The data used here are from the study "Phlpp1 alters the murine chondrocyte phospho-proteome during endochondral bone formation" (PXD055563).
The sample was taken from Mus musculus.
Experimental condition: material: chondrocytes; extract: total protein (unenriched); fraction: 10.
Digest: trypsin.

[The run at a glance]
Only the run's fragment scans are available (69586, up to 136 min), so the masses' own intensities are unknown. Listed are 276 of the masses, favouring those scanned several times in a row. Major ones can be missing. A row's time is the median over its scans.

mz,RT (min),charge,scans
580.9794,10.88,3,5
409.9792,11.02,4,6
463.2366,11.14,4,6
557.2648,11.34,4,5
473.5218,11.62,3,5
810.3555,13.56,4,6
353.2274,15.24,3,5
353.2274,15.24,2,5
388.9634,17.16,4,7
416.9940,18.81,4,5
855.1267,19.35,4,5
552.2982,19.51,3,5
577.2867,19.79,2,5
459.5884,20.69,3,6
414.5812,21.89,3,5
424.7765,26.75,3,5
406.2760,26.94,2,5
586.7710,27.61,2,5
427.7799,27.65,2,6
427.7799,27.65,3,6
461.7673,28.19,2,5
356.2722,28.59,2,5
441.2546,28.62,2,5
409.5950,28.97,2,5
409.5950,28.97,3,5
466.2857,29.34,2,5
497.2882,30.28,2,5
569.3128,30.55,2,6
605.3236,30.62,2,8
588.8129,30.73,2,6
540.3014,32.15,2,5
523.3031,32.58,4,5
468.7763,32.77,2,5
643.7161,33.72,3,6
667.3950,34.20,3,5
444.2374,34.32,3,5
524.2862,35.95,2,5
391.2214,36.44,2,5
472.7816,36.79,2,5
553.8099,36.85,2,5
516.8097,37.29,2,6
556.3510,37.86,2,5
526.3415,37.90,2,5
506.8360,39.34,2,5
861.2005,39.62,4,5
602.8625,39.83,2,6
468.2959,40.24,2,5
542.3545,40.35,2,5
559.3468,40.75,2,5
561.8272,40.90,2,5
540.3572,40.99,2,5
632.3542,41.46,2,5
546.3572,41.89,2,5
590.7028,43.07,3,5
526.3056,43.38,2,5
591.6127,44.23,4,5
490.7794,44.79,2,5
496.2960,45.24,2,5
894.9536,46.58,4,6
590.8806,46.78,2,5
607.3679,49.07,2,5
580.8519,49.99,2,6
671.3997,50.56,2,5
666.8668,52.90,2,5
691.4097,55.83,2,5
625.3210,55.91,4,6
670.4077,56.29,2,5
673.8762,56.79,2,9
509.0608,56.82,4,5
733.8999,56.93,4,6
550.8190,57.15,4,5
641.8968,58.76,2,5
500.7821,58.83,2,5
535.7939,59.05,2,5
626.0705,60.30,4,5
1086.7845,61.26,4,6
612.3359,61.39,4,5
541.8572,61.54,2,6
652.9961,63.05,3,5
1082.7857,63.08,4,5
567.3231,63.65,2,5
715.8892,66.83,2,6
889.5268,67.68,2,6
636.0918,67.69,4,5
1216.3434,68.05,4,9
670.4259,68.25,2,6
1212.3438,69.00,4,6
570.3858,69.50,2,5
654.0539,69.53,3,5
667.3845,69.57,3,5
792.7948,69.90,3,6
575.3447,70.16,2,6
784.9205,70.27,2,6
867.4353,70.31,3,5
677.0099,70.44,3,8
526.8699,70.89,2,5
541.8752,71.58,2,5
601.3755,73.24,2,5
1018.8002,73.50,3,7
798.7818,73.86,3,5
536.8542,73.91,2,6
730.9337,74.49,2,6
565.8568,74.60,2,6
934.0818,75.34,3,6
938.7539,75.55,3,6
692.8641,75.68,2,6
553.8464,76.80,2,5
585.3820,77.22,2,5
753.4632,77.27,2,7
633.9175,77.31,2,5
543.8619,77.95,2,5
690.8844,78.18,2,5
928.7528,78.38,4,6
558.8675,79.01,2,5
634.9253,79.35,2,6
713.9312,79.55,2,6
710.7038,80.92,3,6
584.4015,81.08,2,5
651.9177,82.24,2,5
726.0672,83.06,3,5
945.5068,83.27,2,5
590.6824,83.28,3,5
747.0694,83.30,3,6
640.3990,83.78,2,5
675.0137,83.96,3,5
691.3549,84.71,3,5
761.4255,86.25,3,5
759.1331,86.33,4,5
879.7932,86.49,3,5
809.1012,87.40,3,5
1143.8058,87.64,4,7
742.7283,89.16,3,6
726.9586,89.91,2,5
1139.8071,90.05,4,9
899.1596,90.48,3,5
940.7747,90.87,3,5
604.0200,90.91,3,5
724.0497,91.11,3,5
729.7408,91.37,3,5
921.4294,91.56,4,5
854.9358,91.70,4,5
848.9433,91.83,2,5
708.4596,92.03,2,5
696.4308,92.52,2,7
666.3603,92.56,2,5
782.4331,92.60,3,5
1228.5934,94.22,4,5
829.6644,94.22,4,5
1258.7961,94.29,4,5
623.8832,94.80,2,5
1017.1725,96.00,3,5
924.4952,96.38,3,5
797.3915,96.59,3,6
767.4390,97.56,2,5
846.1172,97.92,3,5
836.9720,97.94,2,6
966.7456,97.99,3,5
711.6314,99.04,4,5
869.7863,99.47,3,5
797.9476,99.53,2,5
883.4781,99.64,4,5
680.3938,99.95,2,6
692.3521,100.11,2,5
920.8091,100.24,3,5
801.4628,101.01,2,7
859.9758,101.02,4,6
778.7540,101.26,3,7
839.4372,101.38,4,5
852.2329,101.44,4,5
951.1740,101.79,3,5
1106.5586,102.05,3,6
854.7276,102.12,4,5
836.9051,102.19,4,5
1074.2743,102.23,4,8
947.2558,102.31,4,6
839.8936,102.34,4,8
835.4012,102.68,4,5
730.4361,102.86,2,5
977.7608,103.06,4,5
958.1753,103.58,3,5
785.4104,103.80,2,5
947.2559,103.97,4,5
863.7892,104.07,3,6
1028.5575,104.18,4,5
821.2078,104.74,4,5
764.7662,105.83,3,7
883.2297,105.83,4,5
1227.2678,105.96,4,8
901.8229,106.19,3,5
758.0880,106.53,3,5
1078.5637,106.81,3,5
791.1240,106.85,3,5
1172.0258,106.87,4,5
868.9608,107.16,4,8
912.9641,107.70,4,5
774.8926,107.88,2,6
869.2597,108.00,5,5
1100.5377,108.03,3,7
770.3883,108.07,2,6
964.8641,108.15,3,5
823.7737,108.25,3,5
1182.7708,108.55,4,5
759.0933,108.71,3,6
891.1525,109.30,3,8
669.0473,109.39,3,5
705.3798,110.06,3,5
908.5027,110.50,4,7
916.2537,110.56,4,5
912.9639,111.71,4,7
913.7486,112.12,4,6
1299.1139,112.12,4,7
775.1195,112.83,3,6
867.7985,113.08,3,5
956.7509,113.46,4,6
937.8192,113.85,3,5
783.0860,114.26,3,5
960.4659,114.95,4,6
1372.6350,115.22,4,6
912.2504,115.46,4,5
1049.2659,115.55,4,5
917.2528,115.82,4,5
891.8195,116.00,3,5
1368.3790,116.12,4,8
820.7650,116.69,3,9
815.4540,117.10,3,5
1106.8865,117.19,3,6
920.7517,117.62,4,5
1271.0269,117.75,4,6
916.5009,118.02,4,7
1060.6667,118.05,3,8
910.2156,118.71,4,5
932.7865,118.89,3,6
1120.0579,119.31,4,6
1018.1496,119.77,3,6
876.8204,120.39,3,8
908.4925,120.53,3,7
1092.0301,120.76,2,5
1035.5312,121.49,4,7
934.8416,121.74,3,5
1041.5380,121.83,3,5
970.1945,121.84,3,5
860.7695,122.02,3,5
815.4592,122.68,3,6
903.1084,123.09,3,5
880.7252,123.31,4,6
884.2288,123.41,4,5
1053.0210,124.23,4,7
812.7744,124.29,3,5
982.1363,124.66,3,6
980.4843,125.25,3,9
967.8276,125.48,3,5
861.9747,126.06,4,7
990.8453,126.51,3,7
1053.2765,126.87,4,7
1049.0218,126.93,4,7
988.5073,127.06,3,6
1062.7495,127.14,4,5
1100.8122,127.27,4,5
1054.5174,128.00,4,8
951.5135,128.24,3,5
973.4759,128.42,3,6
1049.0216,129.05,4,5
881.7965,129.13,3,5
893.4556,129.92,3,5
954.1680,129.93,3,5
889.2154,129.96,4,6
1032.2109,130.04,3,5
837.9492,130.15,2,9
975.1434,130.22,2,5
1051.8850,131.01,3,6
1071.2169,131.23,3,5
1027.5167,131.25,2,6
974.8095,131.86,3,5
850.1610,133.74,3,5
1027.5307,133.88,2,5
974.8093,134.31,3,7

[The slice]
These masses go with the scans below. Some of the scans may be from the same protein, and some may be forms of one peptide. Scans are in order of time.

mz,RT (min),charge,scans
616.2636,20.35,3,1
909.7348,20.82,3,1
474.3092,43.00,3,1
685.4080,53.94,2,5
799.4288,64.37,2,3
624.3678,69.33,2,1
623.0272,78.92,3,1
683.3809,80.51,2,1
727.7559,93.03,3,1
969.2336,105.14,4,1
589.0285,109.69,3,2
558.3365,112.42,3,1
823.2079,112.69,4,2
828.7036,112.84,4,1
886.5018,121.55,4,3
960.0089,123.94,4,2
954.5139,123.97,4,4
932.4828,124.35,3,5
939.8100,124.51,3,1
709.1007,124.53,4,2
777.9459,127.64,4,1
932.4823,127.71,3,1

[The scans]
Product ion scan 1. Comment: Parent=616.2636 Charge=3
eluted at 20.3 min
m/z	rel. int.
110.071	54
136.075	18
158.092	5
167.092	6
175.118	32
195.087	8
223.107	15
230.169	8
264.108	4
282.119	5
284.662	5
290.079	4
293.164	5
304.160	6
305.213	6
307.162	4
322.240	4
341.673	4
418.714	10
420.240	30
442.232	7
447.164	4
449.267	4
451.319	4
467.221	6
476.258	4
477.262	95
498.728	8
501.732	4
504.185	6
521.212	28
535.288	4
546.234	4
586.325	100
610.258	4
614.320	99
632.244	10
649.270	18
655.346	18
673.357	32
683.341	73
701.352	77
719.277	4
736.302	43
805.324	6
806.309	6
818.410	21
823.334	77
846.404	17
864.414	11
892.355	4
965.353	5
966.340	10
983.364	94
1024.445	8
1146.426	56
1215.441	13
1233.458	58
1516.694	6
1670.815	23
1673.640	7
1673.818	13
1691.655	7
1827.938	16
Labelled peaks:
175.12,y1
304.16,y2
521.21,y4
649.27,y5
736.30,y6
823.33,y7
983.36,y8
1146.43,y9
1233.46,y10
420.24,b1
477.26,b2
614.32,b3
701.35,b4
864.41,b5
1024.45,b6
158.09,y1-NH3
447.16,y3-NH3
504.19,y4-NH3
632.24,y5-NH3
719.28,y6-NH3
805.32,y7-H2O
806.31,y7-NH3
965.35,y8-H2O
966.34,y8-NH3
1215.44,y10-H2O
683.34,b4-H2O
846.40,b5-H2O
449.27,a2
586.33,a3
673.36,a4
610.26,precursor-H2O³⁺
167.09,int GH-CO
195.09,int GH
264.11,int GHS-H2O
282.12,int GHS
290.08,int C[Carbamidomethyl]E
110.07,imm(H)
136.08,imm(Y)
305.21,whole tag
Potential peptides:
#1 [TMTpro]-DGHSYC[Carbamidomethyl]SSQGC[Carbamidomethyl]ER (99%)

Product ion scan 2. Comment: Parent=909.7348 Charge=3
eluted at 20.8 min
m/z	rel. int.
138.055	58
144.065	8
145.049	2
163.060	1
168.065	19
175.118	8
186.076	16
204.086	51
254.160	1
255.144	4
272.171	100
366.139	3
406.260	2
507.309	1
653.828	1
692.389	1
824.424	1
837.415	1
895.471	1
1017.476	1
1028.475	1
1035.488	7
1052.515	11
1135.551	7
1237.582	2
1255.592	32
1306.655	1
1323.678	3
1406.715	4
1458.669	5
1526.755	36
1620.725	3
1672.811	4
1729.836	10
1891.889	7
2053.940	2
Labelled peaks:
175.12,y1
272.17,y2
406.26,b1
507.31,b2
692.39,b4
1052.52,b8
254.16,y2-H2O
255.14,y2-NH3
1035.49,b8-NH3
138.06,HexNAc fragment
144.07,HexNAc fragment
168.07,HexNAc-2H2O
186.08,HexNAc-H2O
204.09,HexNAc
366.14,HexHexNAc
1323.68,Y0
1526.76,Y1
1672.81,Y1+Fuc
1729.84,Y2
1891.89,Y3
2053.94,Y4
Potential peptides:
#1 [TMTpro]-TTN[Glycan:HexNAc3Hex4Fuc1]ASASDPR (90%)

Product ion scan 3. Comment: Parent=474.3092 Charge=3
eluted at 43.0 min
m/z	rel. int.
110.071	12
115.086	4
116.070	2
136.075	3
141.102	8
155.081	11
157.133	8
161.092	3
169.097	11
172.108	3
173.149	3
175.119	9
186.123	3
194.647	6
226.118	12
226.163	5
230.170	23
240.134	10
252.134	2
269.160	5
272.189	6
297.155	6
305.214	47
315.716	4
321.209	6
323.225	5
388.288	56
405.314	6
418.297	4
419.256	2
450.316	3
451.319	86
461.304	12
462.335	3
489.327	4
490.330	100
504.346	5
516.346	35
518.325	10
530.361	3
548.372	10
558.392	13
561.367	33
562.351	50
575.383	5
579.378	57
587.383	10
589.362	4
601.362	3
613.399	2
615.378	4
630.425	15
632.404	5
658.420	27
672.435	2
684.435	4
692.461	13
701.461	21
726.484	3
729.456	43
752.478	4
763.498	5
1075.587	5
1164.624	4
Labelled peaks:
451.32,y1
226.16,y1²⁺
579.38,y2
692.46,y3
763.50,y4
490.33,b2
587.38,b3
658.42,b4
729.46,b5
561.37,y2-H2O
562.35,y2-NH3
405.31,a1
462.34,a2
630.43,a4
701.46,a5
141.10,int PA-CO
155.08,int GP
169.10,int PA
226.12,int GPA
240.13,int PAA
297.16,int GPAA
305.21,whole tag
Potential peptides:
#1 K[TMTpro]GPAAIQK[TMTpro] (90%)

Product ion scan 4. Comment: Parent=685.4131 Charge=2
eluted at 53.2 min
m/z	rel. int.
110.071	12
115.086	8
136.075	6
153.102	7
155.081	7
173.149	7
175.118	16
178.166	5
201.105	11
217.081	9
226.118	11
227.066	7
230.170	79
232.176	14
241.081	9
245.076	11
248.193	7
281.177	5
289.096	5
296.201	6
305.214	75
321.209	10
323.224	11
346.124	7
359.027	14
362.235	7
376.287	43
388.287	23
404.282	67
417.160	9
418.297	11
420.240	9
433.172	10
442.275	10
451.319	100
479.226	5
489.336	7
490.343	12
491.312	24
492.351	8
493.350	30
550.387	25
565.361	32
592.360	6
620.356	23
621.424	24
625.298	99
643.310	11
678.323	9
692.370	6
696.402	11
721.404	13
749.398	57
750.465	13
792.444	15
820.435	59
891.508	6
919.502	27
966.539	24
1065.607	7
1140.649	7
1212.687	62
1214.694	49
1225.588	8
Labelled peaks:
451.32,y1
550.39,y2
621.42,y3
750.47,y4
966.54,y6
404.28,b1
491.31,b2
620.36,b3
749.40,b4
820.44,b5
919.50,b6
376.29,a1
592.36,a3
721.40,a4
792.44,a5
891.51,a6
346.12,int SEE
417.16,int SEEA
305.21,whole tag
Potential peptides:
#1 [TMTpro]-VSEEAVK[TMTpro] (99%)

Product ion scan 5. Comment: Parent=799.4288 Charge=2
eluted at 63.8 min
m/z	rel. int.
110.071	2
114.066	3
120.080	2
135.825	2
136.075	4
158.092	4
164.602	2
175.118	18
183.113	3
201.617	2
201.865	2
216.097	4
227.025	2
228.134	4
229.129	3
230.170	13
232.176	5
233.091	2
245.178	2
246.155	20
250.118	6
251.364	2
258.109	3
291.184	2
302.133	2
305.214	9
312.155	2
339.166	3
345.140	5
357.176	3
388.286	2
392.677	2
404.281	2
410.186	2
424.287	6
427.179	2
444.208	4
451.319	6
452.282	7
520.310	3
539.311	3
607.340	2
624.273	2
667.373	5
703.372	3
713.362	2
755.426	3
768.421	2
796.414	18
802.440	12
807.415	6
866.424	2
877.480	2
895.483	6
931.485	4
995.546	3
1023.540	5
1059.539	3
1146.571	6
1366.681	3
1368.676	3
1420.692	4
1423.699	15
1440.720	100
Labelled peaks:
175.12,y1
246.16,y2
703.37,y6
802.44,y7
931.49,y8
1059.54,y9
1146.57,y10
452.28,b1
539.31,b2
667.37,b3
796.41,b4
895.48,b5
1023.54,b6
158.09,y1-NH3
229.13,y2-NH3
424.29,a1
768.42,a4
995.55,a6
302.13,int TEA
339.17,int QEV-H2O
345.14,int SQE
357.18,int QEV
444.21,int SQEV
120.08,imm(F)
305.21,whole tag
Potential peptides:
#1 [TMTpro]-FSQEVQVTEAR (99%)

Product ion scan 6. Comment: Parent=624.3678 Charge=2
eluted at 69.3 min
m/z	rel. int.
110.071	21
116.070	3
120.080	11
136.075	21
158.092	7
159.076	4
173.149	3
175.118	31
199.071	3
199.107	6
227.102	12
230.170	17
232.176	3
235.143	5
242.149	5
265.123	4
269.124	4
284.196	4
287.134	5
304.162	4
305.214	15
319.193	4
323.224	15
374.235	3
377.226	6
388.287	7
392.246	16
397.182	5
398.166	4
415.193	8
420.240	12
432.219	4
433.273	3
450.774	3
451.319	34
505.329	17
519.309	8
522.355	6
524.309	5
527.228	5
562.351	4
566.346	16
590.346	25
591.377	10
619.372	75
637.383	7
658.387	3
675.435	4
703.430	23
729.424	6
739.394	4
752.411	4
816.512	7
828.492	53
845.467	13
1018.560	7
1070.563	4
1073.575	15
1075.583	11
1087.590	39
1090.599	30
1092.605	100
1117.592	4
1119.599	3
Labelled peaks:
175.12,y1
304.16,y2
432.22,y3
658.39,y5
729.42,y6
828.49,y7
420.24,b1
519.31,b2
590.35,b3
703.43,b4
816.51,b5
158.09,y1-NH3
287.13,y2-NH3
415.19,y3-NH3
392.25,a1
562.35,a3
675.44,a4
284.20,int VAI
305.21,whole tag
Potential peptides:
#1 [TMTpro]-DVAILQER (85%)
#2 [TMTpro]-DVALLQER (10%)
The I/L forms fit the peaks equally well.

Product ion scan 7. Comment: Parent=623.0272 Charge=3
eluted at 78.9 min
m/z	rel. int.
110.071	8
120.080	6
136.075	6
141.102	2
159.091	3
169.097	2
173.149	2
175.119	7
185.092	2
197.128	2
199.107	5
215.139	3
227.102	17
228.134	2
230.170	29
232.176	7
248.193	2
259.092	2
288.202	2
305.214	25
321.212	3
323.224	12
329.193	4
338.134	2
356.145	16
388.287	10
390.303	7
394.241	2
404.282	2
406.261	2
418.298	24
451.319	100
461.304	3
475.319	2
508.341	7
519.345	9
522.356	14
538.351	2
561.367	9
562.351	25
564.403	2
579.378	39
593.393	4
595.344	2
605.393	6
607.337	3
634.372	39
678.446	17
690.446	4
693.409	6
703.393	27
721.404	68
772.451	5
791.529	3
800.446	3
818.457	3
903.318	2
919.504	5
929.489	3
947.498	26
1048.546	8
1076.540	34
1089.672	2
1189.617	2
Labelled peaks:
451.32,y1
579.38,y2
678.45,y3
791.53,y4
418.30,b1
519.35,b2
634.37,b3
721.40,b4
818.46,b5
947.50,b6
1076.54,b7
1189.62,b8
561.37,y2-H2O
562.35,y2-NH3
703.39,b4-H2O
800.45,b5-H2O
929.49,b6-H2O
390.30,a1
693.41,a4
919.50,a6
1048.55,a7
185.09,int SP
199.11,int PE-CO
227.10,int PE
228.13,int VQ
259.09,int EE
338.13,int PEE-H2O
356.15,int PEE
305.21,whole tag
Potential peptides:
#1 [TMTpro]-ITDSPEEIVQK[TMTpro] (99%)

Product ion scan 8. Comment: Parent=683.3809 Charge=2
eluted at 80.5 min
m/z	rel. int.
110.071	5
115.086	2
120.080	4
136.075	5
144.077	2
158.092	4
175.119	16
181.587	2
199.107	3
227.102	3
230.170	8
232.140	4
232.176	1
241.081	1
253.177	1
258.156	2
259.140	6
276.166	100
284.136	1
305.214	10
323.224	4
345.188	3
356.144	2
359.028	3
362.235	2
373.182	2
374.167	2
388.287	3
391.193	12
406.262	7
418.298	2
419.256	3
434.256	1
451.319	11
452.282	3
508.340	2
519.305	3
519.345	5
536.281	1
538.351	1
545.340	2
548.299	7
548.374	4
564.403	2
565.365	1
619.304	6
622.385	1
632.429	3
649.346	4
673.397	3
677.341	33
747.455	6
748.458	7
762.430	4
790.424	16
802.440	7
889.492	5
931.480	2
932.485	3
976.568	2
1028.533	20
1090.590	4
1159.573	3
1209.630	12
Labelled peaks:
175.12,y1
276.17,y2
391.19,y3
619.30,y5
406.26,b1
519.35,b2
632.43,b3
747.46,b4
1090.59,b7
158.09,y1-NH3
258.16,y2-H2O
259.14,y2-NH3
373.18,y3-H2O
374.17,y3-NH3
305.21,whole tag
Potential peptides:
#1 [TMTpro]-TLLDIDN[Deamidated]TR (99%)

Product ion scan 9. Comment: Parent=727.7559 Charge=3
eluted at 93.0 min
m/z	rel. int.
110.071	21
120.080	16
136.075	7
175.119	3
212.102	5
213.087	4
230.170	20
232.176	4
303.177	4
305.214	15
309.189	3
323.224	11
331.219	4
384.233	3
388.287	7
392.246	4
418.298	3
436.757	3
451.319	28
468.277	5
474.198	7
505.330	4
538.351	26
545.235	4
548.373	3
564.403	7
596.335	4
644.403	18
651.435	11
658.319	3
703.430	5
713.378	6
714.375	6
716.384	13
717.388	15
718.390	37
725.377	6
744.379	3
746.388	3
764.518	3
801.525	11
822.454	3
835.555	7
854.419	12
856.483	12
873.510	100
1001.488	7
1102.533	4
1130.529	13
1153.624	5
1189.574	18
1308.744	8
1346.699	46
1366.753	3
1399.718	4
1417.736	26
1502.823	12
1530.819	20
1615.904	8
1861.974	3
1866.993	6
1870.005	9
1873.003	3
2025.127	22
Labelled peaks:
451.32,y1
538.35,y2
651.44,y3
764.52,y4
835.56,y5
1308.74,y9
392.25,b1
505.33,b2
331.22,b3²⁺
873.51,b5
1346.70,b9
1417.74,b10
1530.82,b11
822.45,b12²⁺
1502.82,y11-H2O
644.40,b3-NH3
856.48,b5-NH3
1399.72,b10-H2O
212.10,int PN
213.09,int PD
474.20,int DPNF
545.24,int PNFDA
658.32,int PNFDAL
120.08,imm(F)
305.21,whole tag
Potential peptides:
#1 [TMTpro]-SLRPDPNFDALISK[TMTpro] (99%)
Another precursor seems to contribute: [TMTpro]-YQEEFEHFQQELDK[TMTpro]K[TMTpro] (4+), giving b2 596.34, b3 725.38, b4 854.42, b5 1001.49, b6 1130.53

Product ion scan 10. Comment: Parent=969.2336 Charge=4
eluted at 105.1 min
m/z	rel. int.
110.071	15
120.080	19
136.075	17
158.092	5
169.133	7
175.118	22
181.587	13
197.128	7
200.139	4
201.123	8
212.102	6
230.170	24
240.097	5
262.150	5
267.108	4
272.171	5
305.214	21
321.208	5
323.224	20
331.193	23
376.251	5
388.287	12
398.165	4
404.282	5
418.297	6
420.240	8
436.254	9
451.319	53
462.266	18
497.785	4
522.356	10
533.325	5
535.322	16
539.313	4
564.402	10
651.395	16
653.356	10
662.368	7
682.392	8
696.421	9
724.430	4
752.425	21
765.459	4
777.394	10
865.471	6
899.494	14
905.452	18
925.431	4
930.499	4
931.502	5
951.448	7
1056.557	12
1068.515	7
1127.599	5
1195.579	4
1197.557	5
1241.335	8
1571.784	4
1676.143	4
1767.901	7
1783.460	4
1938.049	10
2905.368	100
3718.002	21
Labelled peaks:
451.32,y1
522.36,y2
696.42,y4
420.24,b1
533.33,b2
662.37,b3
777.39,b4
905.45,b5
1068.52,b6
1197.56,b7
110.07,imm(H)
136.08,imm(Y)
305.21,whole tag
Potential peptides:
#1 [TMTpro]-DIEN[Deamidated]QYETQITQIEHEVSSSGQEVQSSAK[TMTpro] (90%)

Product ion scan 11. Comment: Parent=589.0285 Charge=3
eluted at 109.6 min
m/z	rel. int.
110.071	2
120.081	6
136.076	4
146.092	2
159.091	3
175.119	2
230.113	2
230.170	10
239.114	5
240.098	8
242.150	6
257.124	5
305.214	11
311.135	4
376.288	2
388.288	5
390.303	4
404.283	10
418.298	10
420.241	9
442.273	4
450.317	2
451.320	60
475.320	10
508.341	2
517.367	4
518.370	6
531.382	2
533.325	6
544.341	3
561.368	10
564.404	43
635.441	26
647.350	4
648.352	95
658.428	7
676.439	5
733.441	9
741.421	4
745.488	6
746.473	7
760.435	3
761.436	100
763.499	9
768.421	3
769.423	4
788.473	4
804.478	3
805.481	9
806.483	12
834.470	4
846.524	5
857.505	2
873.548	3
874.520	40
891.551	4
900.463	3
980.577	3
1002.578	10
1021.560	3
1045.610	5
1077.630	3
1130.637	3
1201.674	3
Labelled peaks:
451.32,y1
564.40,y2
635.44,y3
763.50,y4
891.55,y5
420.24,b1
533.33,b2
648.35,b3
761.44,b4
874.52,b5
1002.58,b6
1130.64,b7
1201.67,b8
745.49,y4-H2O
746.47,y4-NH3
733.44,a4
846.52,a5
242.15,int LQ
257.12,int QQ
305.21,whole tag
Potential peptides:
#1 [TMTpro]-DLDLLQQALK[TMTpro] (99%)

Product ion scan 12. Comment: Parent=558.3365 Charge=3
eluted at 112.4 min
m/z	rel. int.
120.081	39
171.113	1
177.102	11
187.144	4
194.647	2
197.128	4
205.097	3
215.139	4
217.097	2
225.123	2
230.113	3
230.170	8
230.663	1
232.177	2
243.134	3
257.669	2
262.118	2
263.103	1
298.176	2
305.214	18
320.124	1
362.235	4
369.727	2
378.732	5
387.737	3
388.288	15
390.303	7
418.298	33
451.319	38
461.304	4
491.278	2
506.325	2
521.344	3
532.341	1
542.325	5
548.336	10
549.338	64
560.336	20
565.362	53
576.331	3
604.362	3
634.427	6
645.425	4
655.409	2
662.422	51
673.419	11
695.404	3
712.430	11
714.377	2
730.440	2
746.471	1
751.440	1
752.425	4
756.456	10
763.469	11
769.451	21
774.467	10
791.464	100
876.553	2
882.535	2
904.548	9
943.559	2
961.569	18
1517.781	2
Labelled peaks:
451.32,y1
565.36,y2
712.43,y3
769.45,y4
882.54,y5
418.30,b1
549.34,b2
662.42,b3
791.46,b4
904.55,b5
961.57,b6
548.34,y2-NH3
695.40,y3-NH3
751.44,y4-H2O
752.43,y4-NH3
943.56,b6-H2O
390.30,a1
521.34,a2
634.43,a3
763.47,a4
876.55,a5
171.11,int LG
177.10,int GF-CO
205.10,int GF
215.14,int LE-CO
225.12,int LE-H2O
243.13,int LE
262.12,int FN
120.08,imm(F)
305.21,whole tag
Potential peptides:
#1 [TMTpro]-LMLELGFNK[TMTpro] (99%)

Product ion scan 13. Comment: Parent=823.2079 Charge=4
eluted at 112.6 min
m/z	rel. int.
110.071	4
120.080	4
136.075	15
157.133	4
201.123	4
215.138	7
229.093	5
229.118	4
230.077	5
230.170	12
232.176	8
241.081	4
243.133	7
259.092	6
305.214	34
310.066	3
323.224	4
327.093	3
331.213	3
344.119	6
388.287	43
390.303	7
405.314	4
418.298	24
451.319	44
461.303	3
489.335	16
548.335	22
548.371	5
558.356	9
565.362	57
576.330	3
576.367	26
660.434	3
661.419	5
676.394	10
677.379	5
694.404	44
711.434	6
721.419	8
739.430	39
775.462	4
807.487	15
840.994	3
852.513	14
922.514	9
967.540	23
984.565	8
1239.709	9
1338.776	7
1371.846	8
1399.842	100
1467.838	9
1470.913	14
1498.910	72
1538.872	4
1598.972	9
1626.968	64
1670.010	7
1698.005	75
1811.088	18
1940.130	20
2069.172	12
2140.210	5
Labelled peaks:
451.32,y1
565.36,y2
694.40,y3
807.49,y4
922.51,y5
418.30,b1
489.34,b2
576.37,b3
739.43,b4
852.51,b5
967.54,b6
1399.84,b7
1498.91,b8
1626.97,b9
1698.01,b10
1811.09,b11
1940.13,b12
2069.17,b13
2140.21,b14
548.34,y2-NH3
676.39,y3-H2O
677.38,y3-NH3
558.36,b3-H2O
721.42,b4-H2O
840.99,b10-NH3²⁺
390.30,a1
548.37,a3
711.43,a4
1371.85,a7
1470.91,a8
1598.97,a9
1670.01,a10
201.12,int LD-CO
215.14,int LE-CO
229.09,int NN
229.12,int LD
230.08,int ND
241.08,int EE-H2O
243.13,int LE
259.09,int EE
344.12,int NND
660.43,int K[TMTpro]VQ
661.42,int LDK[TMTpro]
775.46,int DK[TMTpro]VQ
136.08,imm(Y)
305.21,whole tag
Potential peptides:
#1 [TMTpro]-LASYLDK[TMTpro]VQALEEANNDLENK[TMTpro] (99%)

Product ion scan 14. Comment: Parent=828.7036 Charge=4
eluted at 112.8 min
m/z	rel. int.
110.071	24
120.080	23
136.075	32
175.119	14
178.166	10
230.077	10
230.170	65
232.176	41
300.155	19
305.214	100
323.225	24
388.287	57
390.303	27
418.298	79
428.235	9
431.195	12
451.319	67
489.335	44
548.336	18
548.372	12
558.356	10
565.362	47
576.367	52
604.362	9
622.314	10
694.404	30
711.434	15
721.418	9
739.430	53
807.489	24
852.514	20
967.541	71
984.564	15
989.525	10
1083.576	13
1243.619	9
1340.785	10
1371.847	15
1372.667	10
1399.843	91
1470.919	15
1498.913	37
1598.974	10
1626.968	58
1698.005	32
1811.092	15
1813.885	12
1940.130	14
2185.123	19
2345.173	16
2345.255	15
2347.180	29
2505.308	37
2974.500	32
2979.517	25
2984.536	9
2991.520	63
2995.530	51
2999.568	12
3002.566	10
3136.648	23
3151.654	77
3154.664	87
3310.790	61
Compared with scan 13, the neutral mass is about 21.98 Da heavier. The peaks in common include scan 13's b9, b10, b11, b12, y1, y2, y3 and y4.
Labelled peaks:
451.32,y1
565.36,y2
694.40,y3
807.49,y4
1243.62,y8
622.31,y8²⁺
1372.67,y9
1813.89,y13
2345.26,y15
418.30,b1
489.34,b2
576.37,b3
739.43,b4
852.51,b5
967.54,b6
1399.84,b7
1498.91,b8
1626.97,b9
1698.01,b10
1811.09,b11
1940.13,b12
2505.31,b17
548.34,y2-NH3
558.36,b3-H2O
721.42,b4-H2O
390.30,a1
548.37,a3
711.43,a4
1371.85,a7
1470.92,a8
1598.97,a9
136.08,imm(Y)
305.21,whole tag
Potential peptides:
#1 [TMTpro]-LASYLDK[TMTpro]VQALEEANNDLENK[TMTpro] with a sodium ion in place of a proton (+21.982 Da) (unlocalised) (90%)

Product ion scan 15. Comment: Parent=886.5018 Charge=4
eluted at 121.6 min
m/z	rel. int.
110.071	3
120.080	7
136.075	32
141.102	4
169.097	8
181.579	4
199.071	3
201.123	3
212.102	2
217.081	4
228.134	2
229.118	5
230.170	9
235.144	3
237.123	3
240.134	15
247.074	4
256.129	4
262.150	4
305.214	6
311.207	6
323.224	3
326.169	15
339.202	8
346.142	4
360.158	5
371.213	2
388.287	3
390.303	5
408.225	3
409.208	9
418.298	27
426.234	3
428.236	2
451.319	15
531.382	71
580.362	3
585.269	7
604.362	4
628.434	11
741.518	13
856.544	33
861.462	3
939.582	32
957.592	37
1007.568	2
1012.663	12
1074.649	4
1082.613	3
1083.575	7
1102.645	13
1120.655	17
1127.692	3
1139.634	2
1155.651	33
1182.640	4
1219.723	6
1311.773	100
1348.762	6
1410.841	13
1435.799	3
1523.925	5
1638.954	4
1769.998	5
Labelled peaks:
451.32,y1
580.36,y2
1012.66,y3
1127.69,y4
1311.77,y6
1410.84,y7
1523.93,y8
1638.95,y9
1770.00,y10
418.30,b1
531.38,b2
628.43,b3
741.52,b4
856.54,b5
957.59,b6
1120.66,b7
1219.72,b8
1348.76,b9
1435.80,b10
939.58,b6-H2O
1102.65,b7-H2O
390.30,a1
141.10,int PA-CO
169.10,int PA
199.07,int DT-H2O
201.12,int LD-CO
217.08,int DT
229.12,int LD
240.13,int PAA
247.07,int MD
256.13,int SPA
326.17,int PLD
339.20,int PAAV
346.14,int VMD
360.16,int MDL
585.27,int PAAVMD
861.46,int PSDK[TMTpro]E
136.08,imm(Y)
305.21,whole tag
Potential peptides:
#1 [TMTpro]-LLPLDTYVESPAAVMDLVPSDK[TMTpro]EK[TMTpro] (99%)

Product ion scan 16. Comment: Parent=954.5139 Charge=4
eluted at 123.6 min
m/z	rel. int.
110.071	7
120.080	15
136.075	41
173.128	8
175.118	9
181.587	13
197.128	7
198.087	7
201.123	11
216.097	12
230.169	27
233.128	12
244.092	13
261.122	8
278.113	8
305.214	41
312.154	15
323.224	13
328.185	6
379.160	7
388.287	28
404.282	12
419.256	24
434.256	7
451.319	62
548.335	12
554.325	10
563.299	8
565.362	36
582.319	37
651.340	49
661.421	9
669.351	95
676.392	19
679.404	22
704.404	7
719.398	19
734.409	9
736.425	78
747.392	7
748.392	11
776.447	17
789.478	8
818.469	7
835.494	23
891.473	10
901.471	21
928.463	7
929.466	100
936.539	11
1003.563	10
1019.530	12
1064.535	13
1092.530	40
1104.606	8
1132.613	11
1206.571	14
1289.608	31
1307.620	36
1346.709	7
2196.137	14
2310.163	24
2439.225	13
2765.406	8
Labelled peaks:
451.32,y1
565.36,y2
679.40,y3
736.43,y4
835.49,y5
936.54,y6
419.26,b1
582.32,b2
669.35,b3
929.47,b5
1092.53,b6
1206.57,b7
1307.62,b8
2196.14,b13
2439.23,b15
548.34,y2-NH3
719.40,y4-NH3
818.47,y5-NH3
651.34,b3-H2O
748.39,b4-H2O
1289.61,b8-H2O
554.33,a2
901.47,a5
1064.54,a6
173.13,int TV-CO
198.09,int NT-H2O
201.12,int TV
216.10,int NT
233.13,int PY-CO
244.09,int DQ
261.12,int PY
278.11,int YN
328.19,int IVD
379.16,int YNT
661.42,int DLK[TMTpro]
676.39,int K[TMTpro]DQ
776.45,int DDLK[TMTpro]
789.48,int LK[TMTpro]DQ
136.08,imm(Y)
305.21,whole tag
Potential peptides:
#1 [TMTpro]-NYSPYYNTIDDLK[TMTpro]DQIVDLTVGNNK[TMTpro] (99%)

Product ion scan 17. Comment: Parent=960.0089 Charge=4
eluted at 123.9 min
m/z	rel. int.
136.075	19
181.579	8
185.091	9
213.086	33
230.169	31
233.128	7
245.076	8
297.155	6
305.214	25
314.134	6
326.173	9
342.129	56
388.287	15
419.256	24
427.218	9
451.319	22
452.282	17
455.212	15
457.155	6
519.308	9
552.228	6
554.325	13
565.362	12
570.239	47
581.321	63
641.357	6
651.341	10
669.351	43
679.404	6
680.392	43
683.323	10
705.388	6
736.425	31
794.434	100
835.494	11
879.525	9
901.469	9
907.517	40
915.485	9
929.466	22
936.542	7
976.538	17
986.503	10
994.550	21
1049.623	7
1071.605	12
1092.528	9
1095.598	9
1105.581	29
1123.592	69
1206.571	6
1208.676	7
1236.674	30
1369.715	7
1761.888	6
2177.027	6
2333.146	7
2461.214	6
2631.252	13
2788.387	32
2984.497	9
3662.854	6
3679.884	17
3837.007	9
Relative to scan 16, this peptide measures about 21.98 Da heavier. Recurring here: that scan's b6, b7, y1, y2, y3, y4, y5 and y6. Moved by the same mass: that scan's b15 to 2461.21.
Labelled peaks:
451.32,y1
565.36,y2
679.40,y3
736.43,y4
835.49,y5
936.54,y6
1049.62,y7
419.26,b1
669.35,b3
929.47,b5
1092.53,b6
1206.57,b7
2333.15,b14
2461.21,b15
2788.39,b18
680.39,y10-NH3²⁺
651.34,b3-H2O
2984.50,b20-H2O
554.33,a2
641.36,a3
901.47,a5
3837.01,precursor
136.08,imm(Y)
305.21,whole tag
Potential peptides:
#1 [TMTpro]-NYSPYYNTIDDLK[TMTpro]DQIVDLTVGNNK[TMTpro], carrying a sodium ion in place of a proton (+21.982 Da) at an undetermined site (90%)

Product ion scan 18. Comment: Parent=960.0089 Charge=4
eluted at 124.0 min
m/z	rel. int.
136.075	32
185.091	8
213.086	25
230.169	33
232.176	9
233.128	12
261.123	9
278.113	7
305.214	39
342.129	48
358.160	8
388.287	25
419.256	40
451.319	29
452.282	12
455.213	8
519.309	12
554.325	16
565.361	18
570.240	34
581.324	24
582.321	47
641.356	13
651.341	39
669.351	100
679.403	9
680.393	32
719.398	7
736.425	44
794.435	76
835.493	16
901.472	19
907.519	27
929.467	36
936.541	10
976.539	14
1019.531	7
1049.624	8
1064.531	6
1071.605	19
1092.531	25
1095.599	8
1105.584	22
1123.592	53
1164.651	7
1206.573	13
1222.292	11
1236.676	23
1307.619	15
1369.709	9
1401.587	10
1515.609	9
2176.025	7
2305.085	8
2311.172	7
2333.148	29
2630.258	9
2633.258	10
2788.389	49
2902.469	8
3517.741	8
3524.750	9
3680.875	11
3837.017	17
Same precursor as scan 17 and at about the same time. A modification may sit on another residue here, which would move the fragments between the two sites. Shared peaks include that scan's b18, y1, y2, y3, y4, y5, y6 and y7.
Labelled peaks:
451.32,y1
565.36,y2
679.40,y3
736.43,y4
835.49,y5
936.54,y6
1049.62,y7
1164.65,y8
419.26,b1
582.32,b2
669.35,b3
929.47,b5
1092.53,b6
1206.57,b7
1307.62,b8
2333.15,b14
2788.39,b18
719.40,y4-NH3
680.39,y10-NH3²⁺
651.34,b3-H2O
554.33,a2
641.36,a3
901.47,a5
1064.53,a6
3837.02,precursor
185.09,int SP
233.13,int PY-CO
261.12,int PY
278.11,int YN
136.08,imm(Y)
305.21,whole tag
Potential peptides:
#1 [TMTpro]-NYSPYYNTIDDLK[TMTpro]DQIVDLTVGNNK[TMTpro] with a sodium ion in place of a proton (+21.982 Da) (unlocalised) (90%)

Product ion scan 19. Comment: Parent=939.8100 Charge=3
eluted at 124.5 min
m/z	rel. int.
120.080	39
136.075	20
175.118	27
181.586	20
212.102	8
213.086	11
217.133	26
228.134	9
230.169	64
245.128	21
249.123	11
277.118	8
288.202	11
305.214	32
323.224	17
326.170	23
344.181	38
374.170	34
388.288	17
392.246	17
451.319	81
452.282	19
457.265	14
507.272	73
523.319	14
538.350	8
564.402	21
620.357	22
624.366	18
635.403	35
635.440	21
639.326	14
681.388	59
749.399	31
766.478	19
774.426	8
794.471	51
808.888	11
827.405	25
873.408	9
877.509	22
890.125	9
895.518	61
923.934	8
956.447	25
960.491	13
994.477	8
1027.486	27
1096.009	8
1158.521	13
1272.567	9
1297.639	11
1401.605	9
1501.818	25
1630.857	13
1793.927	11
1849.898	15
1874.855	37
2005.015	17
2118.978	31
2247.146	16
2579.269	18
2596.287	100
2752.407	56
Labelled peaks:
451.32,y1
564.40,y2
635.44,y3
766.48,y4
1501.82,y10
1630.86,y11
1793.93,y12
392.25,b1
507.27,b2
620.36,b3
749.40,b4
2005.02,y14-CH4SO
2247.15,y16-CH4SO
960.49,b6-CH4SO
1874.86,b13-CH4SO
2118.98,b15-CH4SO
326.17,int ETL-H2O
344.18,int ETL
136.08,imm(Y)
305.21,whole tag
Potential peptides:
#1 [TMTpro]-SDLEM[Oxidation]QYETLQEELMALK[TMTpro] with a sodium ion in place of a proton (+21.982 Da) (unlocalised) (75%)
#2 [TMTpro]-SDLEM[Oxidation]QYETLQELEMALK[TMTpro] with a sodium ion in place of a proton (+21.982 Da); the site is not settled (15%)
The peaks leave doubt about the order of one residue pair.

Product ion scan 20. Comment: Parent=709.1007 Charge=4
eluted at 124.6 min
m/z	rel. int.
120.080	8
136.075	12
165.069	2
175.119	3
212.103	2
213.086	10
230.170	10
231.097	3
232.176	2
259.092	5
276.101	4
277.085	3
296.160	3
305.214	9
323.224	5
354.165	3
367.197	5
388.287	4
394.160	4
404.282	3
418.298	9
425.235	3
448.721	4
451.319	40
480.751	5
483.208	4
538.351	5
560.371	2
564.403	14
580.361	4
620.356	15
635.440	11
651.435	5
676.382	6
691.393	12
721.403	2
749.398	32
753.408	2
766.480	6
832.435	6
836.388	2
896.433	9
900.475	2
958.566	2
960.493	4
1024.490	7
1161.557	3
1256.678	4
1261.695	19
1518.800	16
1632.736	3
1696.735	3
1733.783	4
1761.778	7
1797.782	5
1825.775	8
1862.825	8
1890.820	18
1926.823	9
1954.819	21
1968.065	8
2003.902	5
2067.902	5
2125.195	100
Labelled peaks:
451.32,y1
564.40,y2
635.44,y3
766.48,y4
620.36,b3
749.40,b4
896.43,b5
1024.49,b6
1696.74,b11
1825.78,b12
1954.82,b13
2067.90,b14
832.44,b5-CH4SO
960.49,b6-CH4SO
1632.74,b11-CH4SO
1761.78,b12-CH4SO
1890.82,b13-CH4SO
2003.90,b14-CH4SO
721.40,a4
1797.78,a12
1926.82,a13
136.08,imm(Y)
305.21,whole tag
Potential peptides:
#1 [TMTpro]-SDLEM[Oxidation]QYETLQEELMALK[TMTpro] with a calcium ion in place of two protons (+37.947 Da); the site is not settled (90%)

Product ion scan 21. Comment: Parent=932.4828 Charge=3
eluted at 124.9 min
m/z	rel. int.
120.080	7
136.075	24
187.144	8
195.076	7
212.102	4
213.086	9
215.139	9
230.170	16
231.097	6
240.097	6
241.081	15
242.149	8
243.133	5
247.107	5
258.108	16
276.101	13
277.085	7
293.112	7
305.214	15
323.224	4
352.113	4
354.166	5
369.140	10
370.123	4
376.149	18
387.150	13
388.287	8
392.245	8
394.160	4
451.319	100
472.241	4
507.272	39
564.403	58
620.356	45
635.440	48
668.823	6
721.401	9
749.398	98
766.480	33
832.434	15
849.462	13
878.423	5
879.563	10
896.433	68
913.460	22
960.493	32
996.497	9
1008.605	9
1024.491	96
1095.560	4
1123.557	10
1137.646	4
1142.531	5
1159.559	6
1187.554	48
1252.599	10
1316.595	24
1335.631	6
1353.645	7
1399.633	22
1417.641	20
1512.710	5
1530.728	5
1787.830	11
Relative to scan 20, this peptide measures about 37.95 Da lighter. Recurring here: scan 20's b3, b4, b5, b6, y1, y2, y3 and y4. Shifted by that mass: scan 20's b12 to 1787.83.
Labelled peaks:
451.32,y1
564.40,y2
635.44,y3
766.48,y4
879.56,y5
1008.61,y6
1137.65,y7
392.25,b1
507.27,b2
620.36,b3
749.40,b4
896.43,b5
1024.49,b6
1187.55,b7
1316.60,b8
1417.64,b9
1530.73,b10
1787.83,b12
832.43,b5-CH4SO
878.42,b5-H2O
960.49,b6-CH4SO
1123.56,b7-CH4SO
1252.60,b8-CH4SO
1353.65,b9-CH4SO
1399.63,b9-H2O
1512.71,b10-H2O
721.40,a4
996.50,a6
1159.56,a7
187.14,int TL-CO
213.09,int ET-H2O
215.14,int TL
231.10,int ET
240.10,int QE-H2O
242.15,int LQ
243.13,int LE
258.11,int QE
276.10,int M[Oxidation]Q
277.09,int EM[Oxidation]
293.11,int YE
369.14,int QEE-H2O
376.15,int YET-H2O
387.15,int QEE
394.16,int YET
472.24,int ETLQ
136.08,imm(Y)
305.21,whole tag
Potential peptides:
#1 [TMTpro]-SDLEM[Oxidation]QYETLQEELMALK[TMTpro] (99%)

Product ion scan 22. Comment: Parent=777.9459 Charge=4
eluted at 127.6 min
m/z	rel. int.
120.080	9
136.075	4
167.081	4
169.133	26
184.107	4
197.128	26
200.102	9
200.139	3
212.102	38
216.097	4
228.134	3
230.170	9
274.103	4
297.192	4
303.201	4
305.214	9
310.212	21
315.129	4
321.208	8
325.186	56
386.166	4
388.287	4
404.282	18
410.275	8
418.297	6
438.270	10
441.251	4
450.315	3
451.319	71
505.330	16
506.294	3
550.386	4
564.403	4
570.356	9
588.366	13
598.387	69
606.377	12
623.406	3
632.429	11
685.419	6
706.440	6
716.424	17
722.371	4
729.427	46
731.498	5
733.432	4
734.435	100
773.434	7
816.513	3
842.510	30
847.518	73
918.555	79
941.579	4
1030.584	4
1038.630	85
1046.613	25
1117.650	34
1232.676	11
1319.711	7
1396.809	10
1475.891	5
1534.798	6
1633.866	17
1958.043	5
Labelled peaks:
451.32,y1
598.39,y2
729.43,y3
842.51,y4
941.58,y5
1038.63,y6
1475.89,y10
404.28,b1
505.33,b2
606.38,b3
734.44,b4
847.52,b5
918.56,b6
1046.61,b7
1117.65,b8
1232.68,b9
1319.71,b10
1534.80,b12
1633.87,b13
1958.04,b16
588.37,b3-H2O
716.42,b4-H2O
706.44,a4
773.43,precursor-H2O⁴⁺
169.13,int VP-CO
184.11,int PN-CO
197.13,int VP
200.10,int AQ
200.14,int QV-CO
212.10,int PN
216.10,int SQ
228.13,int QV
274.10,int ADS
310.21,int IPV
315.13,int QAD
325.19,int QVP
386.17,int AQAD
438.27,int PNLI
441.25,int PVLM
120.08,imm(F)
305.21,whole tag
Potential peptides:
#1 [TMTpro]-VTTQLAQADSSQVPNLIPVLMFK[TMTpro] (99%)

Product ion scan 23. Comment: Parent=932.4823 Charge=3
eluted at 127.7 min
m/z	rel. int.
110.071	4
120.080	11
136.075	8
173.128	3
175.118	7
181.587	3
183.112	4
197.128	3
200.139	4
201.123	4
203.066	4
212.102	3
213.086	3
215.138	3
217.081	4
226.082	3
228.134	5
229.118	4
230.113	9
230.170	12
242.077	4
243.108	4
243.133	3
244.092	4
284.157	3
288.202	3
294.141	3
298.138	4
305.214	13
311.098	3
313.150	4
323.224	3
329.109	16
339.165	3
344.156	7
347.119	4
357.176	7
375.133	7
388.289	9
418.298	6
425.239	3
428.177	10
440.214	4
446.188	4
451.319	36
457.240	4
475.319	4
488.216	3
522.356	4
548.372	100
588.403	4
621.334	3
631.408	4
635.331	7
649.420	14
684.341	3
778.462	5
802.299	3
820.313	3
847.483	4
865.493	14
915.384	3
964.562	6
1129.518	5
Labelled peaks:
451.32,y1
548.37,y2
649.42,y3
778.46,y4
865.49,y5
964.56,y6
203.07,b2
347.12,b4
446.19,b5
820.31,b8
631.41,y3-H2O
847.48,y5-H2O
242.08,b3-H2O
329.11,b4-H2O
428.18,b5-H2O
802.30,b8-H2O
915.38,b9-H2O
1129.52,b11-H2O
173.13,int TV-CO
183.11,int TV-H2O
197.13,int LT-H2O
200.14,int NL-CO
201.12,int TV
212.10,int TQ-H2O
215.14,int LT
217.08,int SE
228.13,int NL
229.12,int DL
230.11,int TQ
243.11,int QN
243.13,int LE
244.09,int QD
344.16,int TQN
357.18,int QDL
375.13,int MQD
457.24,int TQNL
488.22,int MQDL
305.21,whole tag
Potential peptides:
#1 DSGSVMQDLLTVTQNLEVSETPK[TMTpro] (90%)

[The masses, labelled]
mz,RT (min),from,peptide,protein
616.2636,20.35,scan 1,[TMTpro]-DGHSYC[Carbamidomethyl]SSQGC[Carbamidomethyl]ER,Cemip2
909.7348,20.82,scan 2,[TMTpro]-TTN[Glycan:HexNAc3Hex4Fuc1]ASASDPR,Cemip2
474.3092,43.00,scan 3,K[TMTpro]GPAAIQK[TMTpro],"KRT9 of Homo sapiens (or a close relative), a contaminant"
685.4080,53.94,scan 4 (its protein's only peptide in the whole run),[TMTpro]-VSEEAVK[TMTpro],Ppm1b (rests on one peptide)
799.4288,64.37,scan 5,[TMTpro]-FSQEVQVTEAR,Rrm2
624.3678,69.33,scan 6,[TMTpro]-DVAILQER,a variant or close relative of Maged2
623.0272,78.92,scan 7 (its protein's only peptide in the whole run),[TMTpro]-ITDSPEEIVQK[TMTpro],Wars2 (rests on one peptide)
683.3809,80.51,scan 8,[TMTpro]-TLLDIDN[Deamidated]TR,"KRT9 of Homo sapiens (or a close relative), a contaminant"
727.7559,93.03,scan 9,[TMTpro]-SLRPDPNFDALISK[TMTpro],Rnf2 (or a close relative)
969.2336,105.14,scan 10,[TMTpro]-DIEN[Deamidated]QYETQITQIEHEVSSSGQEVQSSAK[TMTpro],"KRT9 of Homo sapiens (or a close relative), a contaminant"
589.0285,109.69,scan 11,[TMTpro]-DLDLLQQALK[TMTpro],Cemip2
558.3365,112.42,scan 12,[TMTpro]-LMLELGFNK[TMTpro],Rrm2
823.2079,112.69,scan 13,[TMTpro]-LASYLDK[TMTpro]VQALEEANNDLENK[TMTpro],"KRT9 of Homo sapiens (or a close relative), a contaminant"
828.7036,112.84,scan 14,[TMTpro]-LASYLDK[TMTpro]VQALEEANNDLENK[TMTpro] with a sodium ion in place of a proton (+21.982 Da) (unlocalised),"KRT9 of Homo sapiens (or a close relative), a contaminant"
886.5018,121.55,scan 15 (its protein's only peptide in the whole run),[TMTpro]-LLPLDTYVESPAAVMDLVPSDK[TMTpro]EK[TMTpro],Fuom (rests on one peptide)
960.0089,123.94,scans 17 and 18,"[TMTpro]-NYSPYYNTIDDLK[TMTpro]DQIVDLTVGNNK[TMTpro], carrying a sodium ion in place of a proton (+21.982 Da) at an undetermined site","KRT9 of Homo sapiens (or a close relative), a contaminant"
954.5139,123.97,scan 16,[TMTpro]-NYSPYYNTIDDLK[TMTpro]DQIVDLTVGNNK[TMTpro],"KRT9 of Homo sapiens (or a close relative), a contaminant"
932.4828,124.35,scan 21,[TMTpro]-SDLEM[Oxidation]QYETLQEELMALK[TMTpro],"KRT9 of Homo sapiens (or a close relative), a contaminant"
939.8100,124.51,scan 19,[TMTpro]-SDLEM[Oxidation]QYETLQEELMALK[TMTpro] + a sodium ion in place of a proton (+21.982 Da) (site open) (uncertain),"KRT9 of Homo sapiens (or a close relative), a contaminant, if the peptide is right"
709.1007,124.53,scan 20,"[TMTpro]-SDLEM[Oxidation]QYETLQEELMALK[TMTpro] plus a calcium ion in place of two protons (+37.947 Da), site not determined","KRT9 of Homo sapiens (or a close relative), a contaminant"
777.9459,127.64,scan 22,[TMTpro]-VTTQLAQADSSQVPNLIPVLMFK[TMTpro],Focad
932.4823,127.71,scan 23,DSGSVMQDLLTVTQNLEVSETPK[TMTpro],Maged2

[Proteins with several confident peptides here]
- Scans 1, 2 and 11: 3 peptides of Cell surface hyaluronidase (Cemip2, Q5FWI3). These scans cover residues 737-746, 1139-1151 and 1372-1381 of its 1383 residues.
- Scans 3, 8, 10, 13, 14, 16, 17, 18, 20 and 21: 6 peptides of Keratin, type I cytoskeletal 9 (KRT9, P35527, Homo sapiens), a common contaminant. These scans cover residues 164-184, 192-233, 272-289 and 340-368 of its 623 residues. Scan 19 may belong here too.
- Scans 5 and 12: 2 peptides of Ribonucleoside-diphosphate reductase subunit M2 (Rrm2, P11157). These scans cover residues 150-160 and 332-340 of its 390 residues.
- Scans 6 and 23: 2 peptides of Melanoma-associated antigen D1 (Maged2, Q9ER67) or of its close relatives.